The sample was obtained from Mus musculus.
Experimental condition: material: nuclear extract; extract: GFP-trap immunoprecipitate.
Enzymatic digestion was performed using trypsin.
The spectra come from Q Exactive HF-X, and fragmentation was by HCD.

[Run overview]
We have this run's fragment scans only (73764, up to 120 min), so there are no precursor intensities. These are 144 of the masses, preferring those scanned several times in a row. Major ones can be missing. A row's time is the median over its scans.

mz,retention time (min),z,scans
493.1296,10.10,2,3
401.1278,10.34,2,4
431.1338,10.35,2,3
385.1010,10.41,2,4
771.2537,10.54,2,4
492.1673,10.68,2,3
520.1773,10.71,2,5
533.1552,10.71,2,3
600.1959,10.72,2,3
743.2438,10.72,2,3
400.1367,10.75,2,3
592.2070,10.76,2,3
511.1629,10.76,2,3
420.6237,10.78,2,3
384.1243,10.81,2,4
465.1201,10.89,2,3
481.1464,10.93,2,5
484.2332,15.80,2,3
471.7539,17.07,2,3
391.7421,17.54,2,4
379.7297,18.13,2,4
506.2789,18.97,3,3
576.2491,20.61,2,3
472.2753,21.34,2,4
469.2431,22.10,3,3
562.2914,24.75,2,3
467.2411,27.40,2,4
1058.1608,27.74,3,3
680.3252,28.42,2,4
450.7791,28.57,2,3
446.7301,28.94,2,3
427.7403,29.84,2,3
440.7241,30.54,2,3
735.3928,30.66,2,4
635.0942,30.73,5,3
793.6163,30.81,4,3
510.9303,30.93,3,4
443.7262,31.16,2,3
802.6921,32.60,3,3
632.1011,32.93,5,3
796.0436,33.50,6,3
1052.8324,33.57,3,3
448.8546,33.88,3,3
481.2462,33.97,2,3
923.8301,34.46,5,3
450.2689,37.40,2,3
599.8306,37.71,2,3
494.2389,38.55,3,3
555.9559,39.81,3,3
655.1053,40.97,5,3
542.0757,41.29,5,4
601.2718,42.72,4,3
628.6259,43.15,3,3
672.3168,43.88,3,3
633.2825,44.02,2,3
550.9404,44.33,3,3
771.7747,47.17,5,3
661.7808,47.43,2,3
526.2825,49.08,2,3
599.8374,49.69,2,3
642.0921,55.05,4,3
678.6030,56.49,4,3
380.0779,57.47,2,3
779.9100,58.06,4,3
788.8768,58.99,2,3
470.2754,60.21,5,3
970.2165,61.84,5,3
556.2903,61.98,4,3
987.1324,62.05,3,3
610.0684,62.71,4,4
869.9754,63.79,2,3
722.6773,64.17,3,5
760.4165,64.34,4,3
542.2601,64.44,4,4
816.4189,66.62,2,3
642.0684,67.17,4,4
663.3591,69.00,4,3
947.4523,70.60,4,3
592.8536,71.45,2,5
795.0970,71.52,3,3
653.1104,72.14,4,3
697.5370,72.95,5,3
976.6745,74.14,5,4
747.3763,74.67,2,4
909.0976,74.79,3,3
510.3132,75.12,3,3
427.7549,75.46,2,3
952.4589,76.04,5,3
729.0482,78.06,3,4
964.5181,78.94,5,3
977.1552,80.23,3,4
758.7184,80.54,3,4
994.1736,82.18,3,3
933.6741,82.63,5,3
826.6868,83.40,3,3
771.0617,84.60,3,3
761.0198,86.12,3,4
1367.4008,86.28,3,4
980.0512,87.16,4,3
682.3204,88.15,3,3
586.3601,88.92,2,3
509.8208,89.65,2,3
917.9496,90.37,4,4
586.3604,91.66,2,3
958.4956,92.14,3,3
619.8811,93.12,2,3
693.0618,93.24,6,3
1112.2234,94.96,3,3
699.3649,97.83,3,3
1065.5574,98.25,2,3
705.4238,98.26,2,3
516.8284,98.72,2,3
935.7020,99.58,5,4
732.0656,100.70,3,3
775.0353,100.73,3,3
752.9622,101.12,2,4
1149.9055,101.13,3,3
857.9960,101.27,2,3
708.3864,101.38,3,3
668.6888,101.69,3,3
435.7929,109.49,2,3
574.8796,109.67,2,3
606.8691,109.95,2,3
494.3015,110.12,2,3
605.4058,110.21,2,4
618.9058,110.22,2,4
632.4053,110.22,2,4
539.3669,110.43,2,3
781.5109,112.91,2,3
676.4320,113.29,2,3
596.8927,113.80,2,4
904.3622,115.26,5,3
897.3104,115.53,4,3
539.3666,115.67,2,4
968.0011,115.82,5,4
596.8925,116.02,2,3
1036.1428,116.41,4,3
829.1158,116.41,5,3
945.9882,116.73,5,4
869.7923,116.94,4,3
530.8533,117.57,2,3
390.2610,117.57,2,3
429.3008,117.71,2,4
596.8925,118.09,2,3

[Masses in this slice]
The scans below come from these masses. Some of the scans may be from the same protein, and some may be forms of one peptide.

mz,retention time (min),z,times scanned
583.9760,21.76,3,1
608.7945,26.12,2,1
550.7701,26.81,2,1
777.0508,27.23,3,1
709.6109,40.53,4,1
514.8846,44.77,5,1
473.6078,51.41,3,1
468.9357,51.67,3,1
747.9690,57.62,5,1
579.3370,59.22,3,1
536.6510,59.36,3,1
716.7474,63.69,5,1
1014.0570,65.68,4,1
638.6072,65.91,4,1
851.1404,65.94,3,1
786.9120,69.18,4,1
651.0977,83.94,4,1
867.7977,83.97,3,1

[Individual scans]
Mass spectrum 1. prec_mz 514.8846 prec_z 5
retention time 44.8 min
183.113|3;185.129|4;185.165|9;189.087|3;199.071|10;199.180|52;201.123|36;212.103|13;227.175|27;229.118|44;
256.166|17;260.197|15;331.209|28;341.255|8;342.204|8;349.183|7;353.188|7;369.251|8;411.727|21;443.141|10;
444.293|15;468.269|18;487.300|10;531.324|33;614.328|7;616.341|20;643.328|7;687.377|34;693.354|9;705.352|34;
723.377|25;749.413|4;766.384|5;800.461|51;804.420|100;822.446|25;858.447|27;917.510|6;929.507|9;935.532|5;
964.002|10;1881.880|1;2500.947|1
Matches:
#1 SAGHGRDSDKRPPLGLAPGGLSLVGR (confidence 0.60)
#2 something else (confidence 0.40)
Peak assignments:
* 331.21 = y3
* 444.29 = y4
* 531.32 = y5
* 766.38 = b15^2
* 858.45 = b17^2
* 964.00 = b20^2
Looks chimeric with: LIVENLSSR (2+), giving b2 227.18, y3 349.18, y6 705.35, y7 804.42, y8 917.51

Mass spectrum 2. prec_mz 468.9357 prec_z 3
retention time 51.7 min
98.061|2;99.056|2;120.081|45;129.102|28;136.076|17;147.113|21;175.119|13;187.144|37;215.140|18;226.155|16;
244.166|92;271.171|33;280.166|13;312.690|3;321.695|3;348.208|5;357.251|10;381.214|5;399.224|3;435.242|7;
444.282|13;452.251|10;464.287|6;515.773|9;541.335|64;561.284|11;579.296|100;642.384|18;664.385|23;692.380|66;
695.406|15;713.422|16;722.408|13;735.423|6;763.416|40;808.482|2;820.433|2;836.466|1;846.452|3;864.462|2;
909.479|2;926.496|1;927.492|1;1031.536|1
Matches:
#1 K(me2)MFSGLATPSLPK (confidence 0.80)
#2 something else (confidence 0.20)
Peak assignments:
* 120.08 = imm F
* 129.10 = y1-H2O
* 136.08 = b2-NH3^2
* 147.11 = y1
* 226.16 = y2-H2O
* 244.17 = y2
* 271.17 = y5^2
* 312.69 = y6-H2O^2
* 321.70 = y6^2
* 348.21 = y7-H2O^2
* 357.25 = y3
* 399.22 = internal-TPSL
* 435.24 = b3
* 444.28 = y4
* 515.77 = b10-H2O^2
* 541.34 = y5
* 561.28 = b5-H2O
* 579.30 = b5
* 642.38 = y6
* 664.39 = a6
* 692.38 = b6
* 695.41 = y7-H2O
* 713.42 = y7
* 735.42 = a7
* 763.42 = b7
* 836.47 = a8
* 846.45 = b8-H2O
* 864.46 = b8

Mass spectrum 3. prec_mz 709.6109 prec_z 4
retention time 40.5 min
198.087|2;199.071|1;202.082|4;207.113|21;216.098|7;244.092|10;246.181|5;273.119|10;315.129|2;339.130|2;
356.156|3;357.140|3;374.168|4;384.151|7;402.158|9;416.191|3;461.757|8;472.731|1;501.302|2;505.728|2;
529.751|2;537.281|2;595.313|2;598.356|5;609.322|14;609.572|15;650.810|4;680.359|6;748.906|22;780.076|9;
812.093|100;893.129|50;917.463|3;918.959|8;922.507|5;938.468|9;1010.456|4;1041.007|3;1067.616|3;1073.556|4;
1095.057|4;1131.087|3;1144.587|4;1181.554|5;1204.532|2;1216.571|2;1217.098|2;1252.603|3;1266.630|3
Matches:
#1 SAGGEPGLEAGRAADSGERPLATSPPGTVK (confidence 0.90)
Peak assignments:
* 198.09 = b3-H2O
* 216.10 = b3
* 244.09 = internal-GGE
* 246.18 = y2
* 273.12 = b4
* 315.13 = internal-AGGE
* 374.17 = a5
* 384.15 = b5-H2O
* 402.16 = b5
* 501.30 = y5
* 598.36 = y6
* 748.91 = y15^2
* 812.09 = y25^3
* 893.13 = y28^3
* 1067.62 = y11

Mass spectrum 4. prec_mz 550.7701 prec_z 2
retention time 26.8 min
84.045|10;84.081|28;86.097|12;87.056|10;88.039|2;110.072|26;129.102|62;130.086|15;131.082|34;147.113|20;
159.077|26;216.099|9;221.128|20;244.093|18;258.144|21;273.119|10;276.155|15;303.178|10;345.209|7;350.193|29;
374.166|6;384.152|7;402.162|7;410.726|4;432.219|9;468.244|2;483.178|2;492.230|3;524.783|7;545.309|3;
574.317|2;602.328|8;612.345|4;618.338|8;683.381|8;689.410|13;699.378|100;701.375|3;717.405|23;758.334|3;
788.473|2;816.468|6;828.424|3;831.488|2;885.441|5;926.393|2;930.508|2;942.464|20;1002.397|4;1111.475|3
Compared with scan 3, the neutral mass is about 1734.89 Da lighter. The peaks in common include that scan's b3, b4 and b5.
Matches:
#1 SAGGEPGLEAGR (confidence 0.99)
Peak assignments:
* 84.05 = imm E-H2O
* 86.10 = imm L/I
* 131.08 = a2
* 159.08 = b2
* 216.10 = b3
* 244.09 = internal-GGE
* 273.12 = b4
* 303.18 = y3
* 350.19 = y7^2
* 374.17 = a5
* 384.15 = b5-H2O
* 402.16 = b5
* 432.22 = y4
* 468.24 = internal-PGLEA
* 545.31 = y5
* 602.33 = y6
* 699.38 = y7
* 828.42 = y8
* 885.44 = y9
* 942.46 = y10
Looks chimeric with: TFVRGGVVNAAKDEHETDEK (4+), giving y1 147.11, y2 276.16, y4 492.23, b6 618.34, b7 717.41, y6 758.33, b8 816.47, y8 1002.40

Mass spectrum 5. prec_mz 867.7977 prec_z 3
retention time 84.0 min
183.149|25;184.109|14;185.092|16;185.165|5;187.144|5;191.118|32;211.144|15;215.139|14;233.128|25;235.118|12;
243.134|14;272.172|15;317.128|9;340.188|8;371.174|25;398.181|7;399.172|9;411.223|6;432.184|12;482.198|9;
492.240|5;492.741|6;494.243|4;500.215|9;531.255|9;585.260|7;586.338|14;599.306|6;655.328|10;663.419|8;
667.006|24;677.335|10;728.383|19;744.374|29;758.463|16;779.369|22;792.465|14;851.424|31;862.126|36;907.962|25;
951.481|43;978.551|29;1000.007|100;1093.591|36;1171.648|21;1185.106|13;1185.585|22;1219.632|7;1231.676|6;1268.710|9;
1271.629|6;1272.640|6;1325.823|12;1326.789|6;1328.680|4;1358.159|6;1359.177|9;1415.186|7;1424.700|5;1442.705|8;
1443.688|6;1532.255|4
Matches:
#1 QMGVTEWSVNGSPIDTLREILKK (confidence 0.90)
Peak assignments:
* 317.13 = b3
* 398.18 = b4-H2O
* 399.17 = b4-NH3
* 500.22 = b5-NH3
* 663.42 = y11^2
* 792.47 = y14^2
* 862.13 = prec-NH3^3
* 978.55 = y17^2
* 1093.59 = y19^2
* 1171.65 = y21^2
* 1219.63 = b22-NH3^2
* 1325.82 = y11

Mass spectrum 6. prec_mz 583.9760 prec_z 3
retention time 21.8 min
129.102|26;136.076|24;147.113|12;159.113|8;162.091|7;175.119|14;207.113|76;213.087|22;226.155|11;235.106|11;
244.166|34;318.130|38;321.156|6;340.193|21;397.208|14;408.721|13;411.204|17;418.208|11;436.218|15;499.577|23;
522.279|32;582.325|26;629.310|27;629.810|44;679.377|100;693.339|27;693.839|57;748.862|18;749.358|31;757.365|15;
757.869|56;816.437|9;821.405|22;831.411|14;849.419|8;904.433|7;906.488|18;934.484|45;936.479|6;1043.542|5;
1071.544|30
Matches:
#1 TQSRPGGHLHPPGPSPK (confidence 0.90)
Peak assignments:
* 129.10 = y1-H2O
* 147.11 = y1
* 213.09 = b2-NH3
* 226.16 = y2-H2O
* 244.17 = y2
* 340.19 = y7^2
* 408.72 = y8^2
* 411.20 = b8^2
* 436.22 = internal-PPGPS
* 582.33 = y6
* 679.38 = y7
* 816.44 = y8
* 821.41 = b8
* 906.49 = a9
* 934.48 = b9
* 1071.54 = b10

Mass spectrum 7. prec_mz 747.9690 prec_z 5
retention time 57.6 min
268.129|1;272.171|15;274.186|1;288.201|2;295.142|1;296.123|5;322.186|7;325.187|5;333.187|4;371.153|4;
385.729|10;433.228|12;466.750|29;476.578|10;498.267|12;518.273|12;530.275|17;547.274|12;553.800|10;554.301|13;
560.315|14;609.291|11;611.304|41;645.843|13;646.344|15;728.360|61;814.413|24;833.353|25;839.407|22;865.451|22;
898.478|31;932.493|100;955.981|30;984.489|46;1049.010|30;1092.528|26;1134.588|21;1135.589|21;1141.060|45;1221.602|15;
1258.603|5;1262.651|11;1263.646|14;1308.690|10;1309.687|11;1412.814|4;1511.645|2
Matches:
#1 REMLPGTLHGEPHPSEGPWGTPREDMAPLNLSAR (confidence 0.90)
Peak assignments:
* 325.19 = internal-PLN
* 333.19 = y3
* 371.15 = internal-PSEG
* 385.73 = y7^2
* 518.27 = b9^2
* 530.28 = b4
* 547.27 = b15^3
* 560.32 = y5
* 609.29 = b17^3
* 611.30 = b11^2
* 728.36 = b13^2
* 814.41 = y15^2
* 898.48 = b8
* 955.98 = y17^2
* 984.49 = y18^2
* 1049.01 = y19^2
* 1092.53 = y20^2
* 1141.06 = y21^2
* 1221.60 = b11
Looks chimeric with: TEGRPPNILQTTPQNTGFLR (3+), giving y2 288.20, b8 865.45, y8 932.49, y10 1134.59, y11 1262.65, b12 1308.69

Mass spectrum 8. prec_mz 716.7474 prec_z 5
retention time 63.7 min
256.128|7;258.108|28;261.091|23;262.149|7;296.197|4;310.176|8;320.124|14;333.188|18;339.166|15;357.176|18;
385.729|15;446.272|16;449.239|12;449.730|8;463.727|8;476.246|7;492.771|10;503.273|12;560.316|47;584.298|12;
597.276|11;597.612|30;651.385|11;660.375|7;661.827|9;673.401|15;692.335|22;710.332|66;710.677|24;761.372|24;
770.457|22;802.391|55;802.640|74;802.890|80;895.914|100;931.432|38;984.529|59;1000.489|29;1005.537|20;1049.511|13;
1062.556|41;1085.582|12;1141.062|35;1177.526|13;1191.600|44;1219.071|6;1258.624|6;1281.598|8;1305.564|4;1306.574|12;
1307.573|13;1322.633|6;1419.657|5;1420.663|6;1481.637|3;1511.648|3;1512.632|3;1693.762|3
Relative to scan 7, the neutral mass is about 156.11 Da lighter. Recurring here: that scan's y3, y5, y7^2 and y21^2.
Matches:
#1 EMLPGTLHGEPHPSEGPWGTPREDMAPLNLSAR (confidence 0.90)
Peak assignments:
* 261.09 = b2
* 333.19 = y3
* 385.73 = y7^2
* 446.27 = y4
* 560.32 = y5
* 673.40 = y6
* 770.46 = y7
* 1141.06 = y21^2
* 1281.60 = b12-H2O
* 1322.63 = y24^2

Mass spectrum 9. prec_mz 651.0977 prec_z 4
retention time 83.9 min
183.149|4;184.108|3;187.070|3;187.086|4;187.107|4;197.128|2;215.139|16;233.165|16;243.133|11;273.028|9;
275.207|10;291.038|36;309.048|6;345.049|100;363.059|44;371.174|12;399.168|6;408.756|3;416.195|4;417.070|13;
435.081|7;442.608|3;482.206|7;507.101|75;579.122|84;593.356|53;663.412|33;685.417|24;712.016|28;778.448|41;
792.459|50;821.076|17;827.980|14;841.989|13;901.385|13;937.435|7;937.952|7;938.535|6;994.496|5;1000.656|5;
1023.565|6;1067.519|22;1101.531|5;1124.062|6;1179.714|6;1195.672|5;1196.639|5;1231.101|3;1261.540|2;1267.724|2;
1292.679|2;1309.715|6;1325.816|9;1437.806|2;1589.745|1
Same neutral mass as scan 5, at another charge and at about the same time. Shared peaks include scan 5's y11, y11^2 and y14^2.
Matches:
#1 QMGVTEWSVNGSPIDTLREILKK (confidence 0.90)
Peak assignments:
* 275.21 = y2
* 399.17 = b4-NH3
* 416.20 = b4
* 442.61 = y11^3
* 663.41 = y11^2
* 792.46 = y14^2
* 841.99 = y15^2
* 901.39 = b8-H2O
* 1000.66 = y8
* 1325.82 = y11

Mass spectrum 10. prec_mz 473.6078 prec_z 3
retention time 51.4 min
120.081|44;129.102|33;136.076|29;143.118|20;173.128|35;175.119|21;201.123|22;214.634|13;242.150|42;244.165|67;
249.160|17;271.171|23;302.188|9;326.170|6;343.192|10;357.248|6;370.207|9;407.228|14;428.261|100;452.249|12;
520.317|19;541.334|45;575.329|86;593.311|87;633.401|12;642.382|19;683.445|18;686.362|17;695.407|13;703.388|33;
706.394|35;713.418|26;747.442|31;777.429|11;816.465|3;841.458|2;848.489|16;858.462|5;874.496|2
Matches:
#1 K(me3)MFSGLATPSLPK (confidence 0.85)
#2 something else (confidence 0.15)
Peak assignments:
* 120.08 = imm F
* 129.10 = y1-H2O
* 242.15 = internal-GLA
* 244.17 = y2
* 271.17 = y5^2
* 302.19 = b2
* 357.25 = y3
* 541.33 = y5
* 593.31 = b5
* 642.38 = y6
* 695.41 = y7-H2O
* 706.39 = b6
* 713.42 = y7
* 777.43 = b7

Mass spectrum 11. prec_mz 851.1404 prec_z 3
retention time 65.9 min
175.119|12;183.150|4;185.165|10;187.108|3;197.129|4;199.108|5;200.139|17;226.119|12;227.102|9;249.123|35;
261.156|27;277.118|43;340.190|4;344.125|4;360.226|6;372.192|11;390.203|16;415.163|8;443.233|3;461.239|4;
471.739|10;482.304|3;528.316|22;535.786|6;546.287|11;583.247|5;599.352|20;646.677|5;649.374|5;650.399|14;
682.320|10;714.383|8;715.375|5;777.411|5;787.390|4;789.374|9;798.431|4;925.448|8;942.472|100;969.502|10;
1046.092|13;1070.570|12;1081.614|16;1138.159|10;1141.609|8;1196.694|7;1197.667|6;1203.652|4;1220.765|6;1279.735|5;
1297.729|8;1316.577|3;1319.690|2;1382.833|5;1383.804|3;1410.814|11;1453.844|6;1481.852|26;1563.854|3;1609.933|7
Matches:
#1 EFLAGAARPGLLTLAKPMDAPAVNK (confidence 0.99)
Peak assignments:
* 200.14 = internal-AK
* 249.12 = a2
* 261.16 = y2
* 277.12 = b2
* 344.13 = internal-PMD
* 360.23 = y3
* 372.19 = b3-H2O
* 390.20 = b3
* 415.16 = internal-PMDA
* 443.23 = b4-H2O
* 461.24 = b4
* 471.74 = y9^2
* 528.32 = y5
* 535.79 = y10^2
* 599.35 = y6
* 649.37 = b13^2
* 714.38 = y7
* 798.43 = b8-H2O
* 925.45 = y9-NH3
* 942.47 = y9
* 1046.09 = y21^2
* 1070.57 = y10
* 1081.61 = y22^2
* 1138.16 = y23^2
* 1141.61 = y11
* 1196.69 = b12
* 1297.73 = b13
* 1410.81 = b14
* 1481.85 = b15
* 1609.93 = b16

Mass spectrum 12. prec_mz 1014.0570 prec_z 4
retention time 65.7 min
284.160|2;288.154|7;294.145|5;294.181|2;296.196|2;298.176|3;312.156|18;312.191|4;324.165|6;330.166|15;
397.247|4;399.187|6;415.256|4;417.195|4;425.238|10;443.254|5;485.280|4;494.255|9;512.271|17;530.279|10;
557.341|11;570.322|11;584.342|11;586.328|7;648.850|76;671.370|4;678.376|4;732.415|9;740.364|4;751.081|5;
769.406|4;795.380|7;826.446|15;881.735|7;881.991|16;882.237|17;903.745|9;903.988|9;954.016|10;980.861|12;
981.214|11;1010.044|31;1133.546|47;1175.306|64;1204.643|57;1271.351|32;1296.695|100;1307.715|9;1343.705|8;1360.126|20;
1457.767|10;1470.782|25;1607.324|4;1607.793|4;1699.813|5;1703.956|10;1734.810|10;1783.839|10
Matches:
#1 ELSLSPITGSKPSAASYLGPVATKRPLQEDRFLPAEVK (confidence 0.60)
#2 something else (confidence 0.40)
Peak assignments:
* 288.15 = internal-SLS
* 294.18 = internal-PIT-H2O
* 298.18 = internal-LSP
* 312.16 = b3-H2O
* 312.19 = internal-PIT
* 330.17 = b3
* 415.26 = a4
* 425.24 = b4-H2O
* 443.25 = b4
* 512.27 = b5-H2O
* 530.28 = b5
* 751.08 = y20^3
* 980.86 = y27^3
* 1175.31 = y33^3
* 1296.70 = b26-NH3^2
* 1307.72 = y23^2
* 1470.78 = y27^2

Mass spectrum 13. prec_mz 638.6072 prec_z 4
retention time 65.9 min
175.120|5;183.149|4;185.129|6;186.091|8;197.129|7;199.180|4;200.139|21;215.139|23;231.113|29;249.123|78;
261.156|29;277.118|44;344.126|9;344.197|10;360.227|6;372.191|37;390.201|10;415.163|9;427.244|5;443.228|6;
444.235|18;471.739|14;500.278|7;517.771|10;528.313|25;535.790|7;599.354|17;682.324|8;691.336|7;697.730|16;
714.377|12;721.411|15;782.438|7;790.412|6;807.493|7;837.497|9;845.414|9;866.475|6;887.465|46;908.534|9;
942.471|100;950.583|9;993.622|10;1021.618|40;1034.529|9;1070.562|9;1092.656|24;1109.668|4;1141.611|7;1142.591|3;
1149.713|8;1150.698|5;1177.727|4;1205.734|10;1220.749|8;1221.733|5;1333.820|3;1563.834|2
Same neutral mass as scan 11, at another charge and at about the same time. The peaks in common include scan 11's y5, y6, y7, y9, y9^2, y10, y10^2 and y11.
Matches:
#1 EFLAGAARPGLLTLAKPMDAPAVNK (confidence 0.99)
Peak assignments:
* 185.13 = internal-LA
* 197.13 = internal-LT-H2O
* 200.14 = internal-AK
* 215.14 = internal-LT
* 249.12 = a2
* 261.16 = y2
* 277.12 = b2
* 344.13 = internal-PMD
* 360.23 = y3
* 372.19 = b3-H2O
* 390.20 = b3
* 415.16 = internal-PMDA
* 443.23 = b4-H2O
* 471.74 = y9^2
* 528.31 = y5
* 535.79 = y10^2
* 599.35 = y6
* 697.73 = y21^3
* 714.38 = y7
* 721.41 = y22^3
* 782.44 = y15-H2O^2
* 845.41 = y8
* 942.47 = y9
* 1070.56 = y10
* 1141.61 = y11

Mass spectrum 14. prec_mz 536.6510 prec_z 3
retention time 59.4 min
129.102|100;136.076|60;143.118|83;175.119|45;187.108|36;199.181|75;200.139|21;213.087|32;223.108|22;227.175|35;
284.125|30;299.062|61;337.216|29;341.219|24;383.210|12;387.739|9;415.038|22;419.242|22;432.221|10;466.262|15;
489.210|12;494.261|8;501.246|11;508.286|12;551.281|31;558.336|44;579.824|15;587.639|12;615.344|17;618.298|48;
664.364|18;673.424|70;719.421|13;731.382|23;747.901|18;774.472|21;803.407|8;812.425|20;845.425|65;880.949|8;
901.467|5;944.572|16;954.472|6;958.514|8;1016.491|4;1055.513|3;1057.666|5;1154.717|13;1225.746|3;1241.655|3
Matches:
#1 GLPDAPLGLTPSLTKK (confidence 0.90)
Peak assignments:
* 129.10 = y1-H2O
* 143.12 = a2
* 284.13 = internal-PDA
* 337.22 = y6^2
* 387.74 = y7^2
* 494.26 = internal-PDAPL
* 551.28 = b6
* 664.36 = b7
* 673.42 = y6
* 719.42 = y14^2
* 774.47 = y7
* 944.57 = y9
* 1057.67 = y10
* 1154.72 = y11
* 1225.75 = y12
Looks chimeric with: LLNIWQER (2+), giving y1 175.12, b2 227.18, b3 341.22, y3 432.22, y4 618.30, y5 731.38, y6 845.43, y7 958.51

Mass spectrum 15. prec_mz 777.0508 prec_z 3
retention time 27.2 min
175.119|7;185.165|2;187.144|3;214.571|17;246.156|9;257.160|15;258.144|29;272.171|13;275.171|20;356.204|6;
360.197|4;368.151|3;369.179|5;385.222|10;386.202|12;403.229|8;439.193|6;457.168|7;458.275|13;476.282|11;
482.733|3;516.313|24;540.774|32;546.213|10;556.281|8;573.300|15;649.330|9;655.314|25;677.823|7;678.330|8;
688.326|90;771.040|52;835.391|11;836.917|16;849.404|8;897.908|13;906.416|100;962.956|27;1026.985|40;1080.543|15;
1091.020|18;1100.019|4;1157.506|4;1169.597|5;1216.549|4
Matches:
#1 QARPSDASAARGGEEVNDLQQK isolated at M+2 (confidence 0.90)
Peak assignments:
* 257.16 = y2-H2O
* 258.14 = y2-NH3
* 275.17 = y2
* 356.20 = b3
* 386.20 = y3-NH3
* 403.23 = y3
* 516.31 = y4
* 556.28 = b11^2
* 655.31 = b6
* 677.82 = b14^2
* 678.33 = y12-NH3^2
* 836.92 = y16^2
* 897.91 = b18-NH3^2
* 906.42 = b18^2
* 962.96 = b19^2
* 1026.99 = b20^2
* 1091.02 = b21^2

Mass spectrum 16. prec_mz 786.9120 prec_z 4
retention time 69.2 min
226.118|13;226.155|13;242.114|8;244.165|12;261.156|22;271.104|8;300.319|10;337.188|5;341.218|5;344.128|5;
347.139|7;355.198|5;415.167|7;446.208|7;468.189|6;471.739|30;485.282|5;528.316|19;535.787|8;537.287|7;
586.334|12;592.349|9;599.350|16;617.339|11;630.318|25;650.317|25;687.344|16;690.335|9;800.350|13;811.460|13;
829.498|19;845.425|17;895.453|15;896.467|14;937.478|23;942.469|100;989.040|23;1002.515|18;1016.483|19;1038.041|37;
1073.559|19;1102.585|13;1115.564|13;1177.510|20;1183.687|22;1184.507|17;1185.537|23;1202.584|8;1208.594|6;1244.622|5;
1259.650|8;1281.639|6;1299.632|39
Relative to scan 13, this peptide measures about 593.22 Da heavier. Recurring here: scan 13's y2, y5, y6, y8, y9, y9^2 and y10^2.
Matches:
#1 SNS(ph)PKEFLAGAARPGLLTLAKPMDAPAVNK (confidence 0.70)
#2 S(ph)NSPKEFLAGAARPGLLTLAKPMDAPAVNK (confidence 0.15)
#3 something else (confidence 0.15)
The doubt is over which residue is modified.
Peak assignments (first sequence):
* 226.16 = internal-PK
* 261.16 = y2
* 271.10 = b3-H3PO4
* 337.19 = internal-PKE-H2O
* 344.13 = internal-PMD
* 355.20 = internal-PKE
* 415.17 = internal-PMDA
* 471.74 = y9^2
* 528.32 = y5
* 535.79 = y10^2
* 599.35 = y6
* 811.46 = y16-NH3^2
* 845.43 = y8
* 895.45 = b17^2
* 942.47 = y9
* 989.04 = b20-H3PO4^2
* 1002.52 = b19^2
* 1038.04 = b20^2

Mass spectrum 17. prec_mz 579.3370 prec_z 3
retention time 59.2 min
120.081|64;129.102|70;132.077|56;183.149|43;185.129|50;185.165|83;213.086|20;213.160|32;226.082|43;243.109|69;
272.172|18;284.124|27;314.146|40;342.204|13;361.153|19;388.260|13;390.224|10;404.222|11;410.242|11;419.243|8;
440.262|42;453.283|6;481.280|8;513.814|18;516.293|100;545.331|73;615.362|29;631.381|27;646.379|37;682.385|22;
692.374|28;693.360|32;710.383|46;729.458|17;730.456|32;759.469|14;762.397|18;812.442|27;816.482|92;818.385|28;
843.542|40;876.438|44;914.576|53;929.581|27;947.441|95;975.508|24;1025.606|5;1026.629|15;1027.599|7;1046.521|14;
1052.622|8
Matches:
#1 QKGLPDAPLGLTPSLTK (confidence 0.90)
Peak assignments:
* 120.08 = b2-H2O^2
* 129.10 = y1-H2O
* 284.12 = internal-PDA
* 404.22 = b8^2
* 410.24 = b4-NH3
* 513.81 = y10^2
* 545.33 = y5
* 646.38 = y6
* 682.39 = a7
* 692.37 = b7-H2O
* 693.36 = b7-NH3
* 710.38 = b7
* 759.47 = y7
* 816.48 = y8
* 929.58 = y9
* 1026.63 = y10

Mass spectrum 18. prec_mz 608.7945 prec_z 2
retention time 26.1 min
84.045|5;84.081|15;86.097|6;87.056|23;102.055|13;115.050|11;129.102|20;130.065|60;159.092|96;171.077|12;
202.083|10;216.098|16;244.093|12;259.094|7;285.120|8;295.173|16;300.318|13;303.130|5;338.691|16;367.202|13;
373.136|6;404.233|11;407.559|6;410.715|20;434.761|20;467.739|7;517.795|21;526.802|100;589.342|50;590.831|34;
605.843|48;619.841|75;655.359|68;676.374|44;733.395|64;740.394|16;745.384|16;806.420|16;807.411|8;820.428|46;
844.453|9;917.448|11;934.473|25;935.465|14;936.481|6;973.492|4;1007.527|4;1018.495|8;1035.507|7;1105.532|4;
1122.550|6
Matches:
#1 GGEEVNDLQQK (confidence 0.90)
Peak assignments:
* 84.05 = imm E-H2O
* 84.08 = imm K-NH3
* 86.10 = imm L/I
* 87.06 = a2
* 102.06 = imm E
* 115.05 = b2
* 129.10 = y1-H2O
* 216.10 = a3
* 244.09 = b3
* 373.14 = b4
* 745.38 = y6
* 844.45 = y7
* 973.49 = y8

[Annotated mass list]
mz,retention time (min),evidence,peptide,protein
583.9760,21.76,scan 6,TQSRPGGHLHPPGPSPK,Wiz
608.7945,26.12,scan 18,GGEEVNDLQQK,Wiz
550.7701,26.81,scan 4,SAGGEPGLEAGR,Wiz
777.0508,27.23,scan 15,QARPSDASAARGGEEVNDLQQK isolated at M+2,Wiz
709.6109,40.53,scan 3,SAGGEPGLEAGRAADSGERPLATSPPGTVK,Wiz
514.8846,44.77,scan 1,SAGHGRDSDKRPPLGLAPGGLSLVGR (uncertain),"Wiz, if the peptide is right"
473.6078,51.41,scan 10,K(me3)MFSGLATPSLPK,Wiz
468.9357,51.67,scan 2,K(me2)MFSGLATPSLPK (uncertain),"Wiz, if the peptide is right"
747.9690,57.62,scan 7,REMLPGTLHGEPHPSEGPWGTPREDMAPLNLSAR,Wiz
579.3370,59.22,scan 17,QKGLPDAPLGLTPSLTK,Wiz
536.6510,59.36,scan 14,GLPDAPLGLTPSLTKK,Wiz
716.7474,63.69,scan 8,EMLPGTLHGEPHPSEGPWGTPREDMAPLNLSAR,Wiz
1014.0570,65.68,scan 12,ELSLSPITGSKPSAASYLGPVATKRPLQEDRFLPAEVK (uncertain),"Wiz, if the peptide is right"
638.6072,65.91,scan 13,EFLAGAARPGLLTLAKPMDAPAVNK,Wiz
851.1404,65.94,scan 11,EFLAGAARPGLLTLAKPMDAPAVNK,Wiz
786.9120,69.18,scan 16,SNS(ph)PKEFLAGAARPGLLTLAKPMDAPAVNK (site uncertain),Wiz
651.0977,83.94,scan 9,QMGVTEWSVNGSPIDTLREILKK,Wiz
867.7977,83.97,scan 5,QMGVTEWSVNGSPIDTLREILKK,Wiz

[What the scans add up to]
- Scans 3, 4, 5, 6, 7, 8, 9, 10, 11, 13, 14, 15, 16, 17 and 18: 13 peptides of Protein Wiz (Wiz, O88286). These scans cover residues 950-997, 1125-1141, 1195-1207, 1220-1253, 1285-1307, 1527-1556 and 1572-1593 of its 1684 residues. Scans 1, 2 and 12 may belong here too.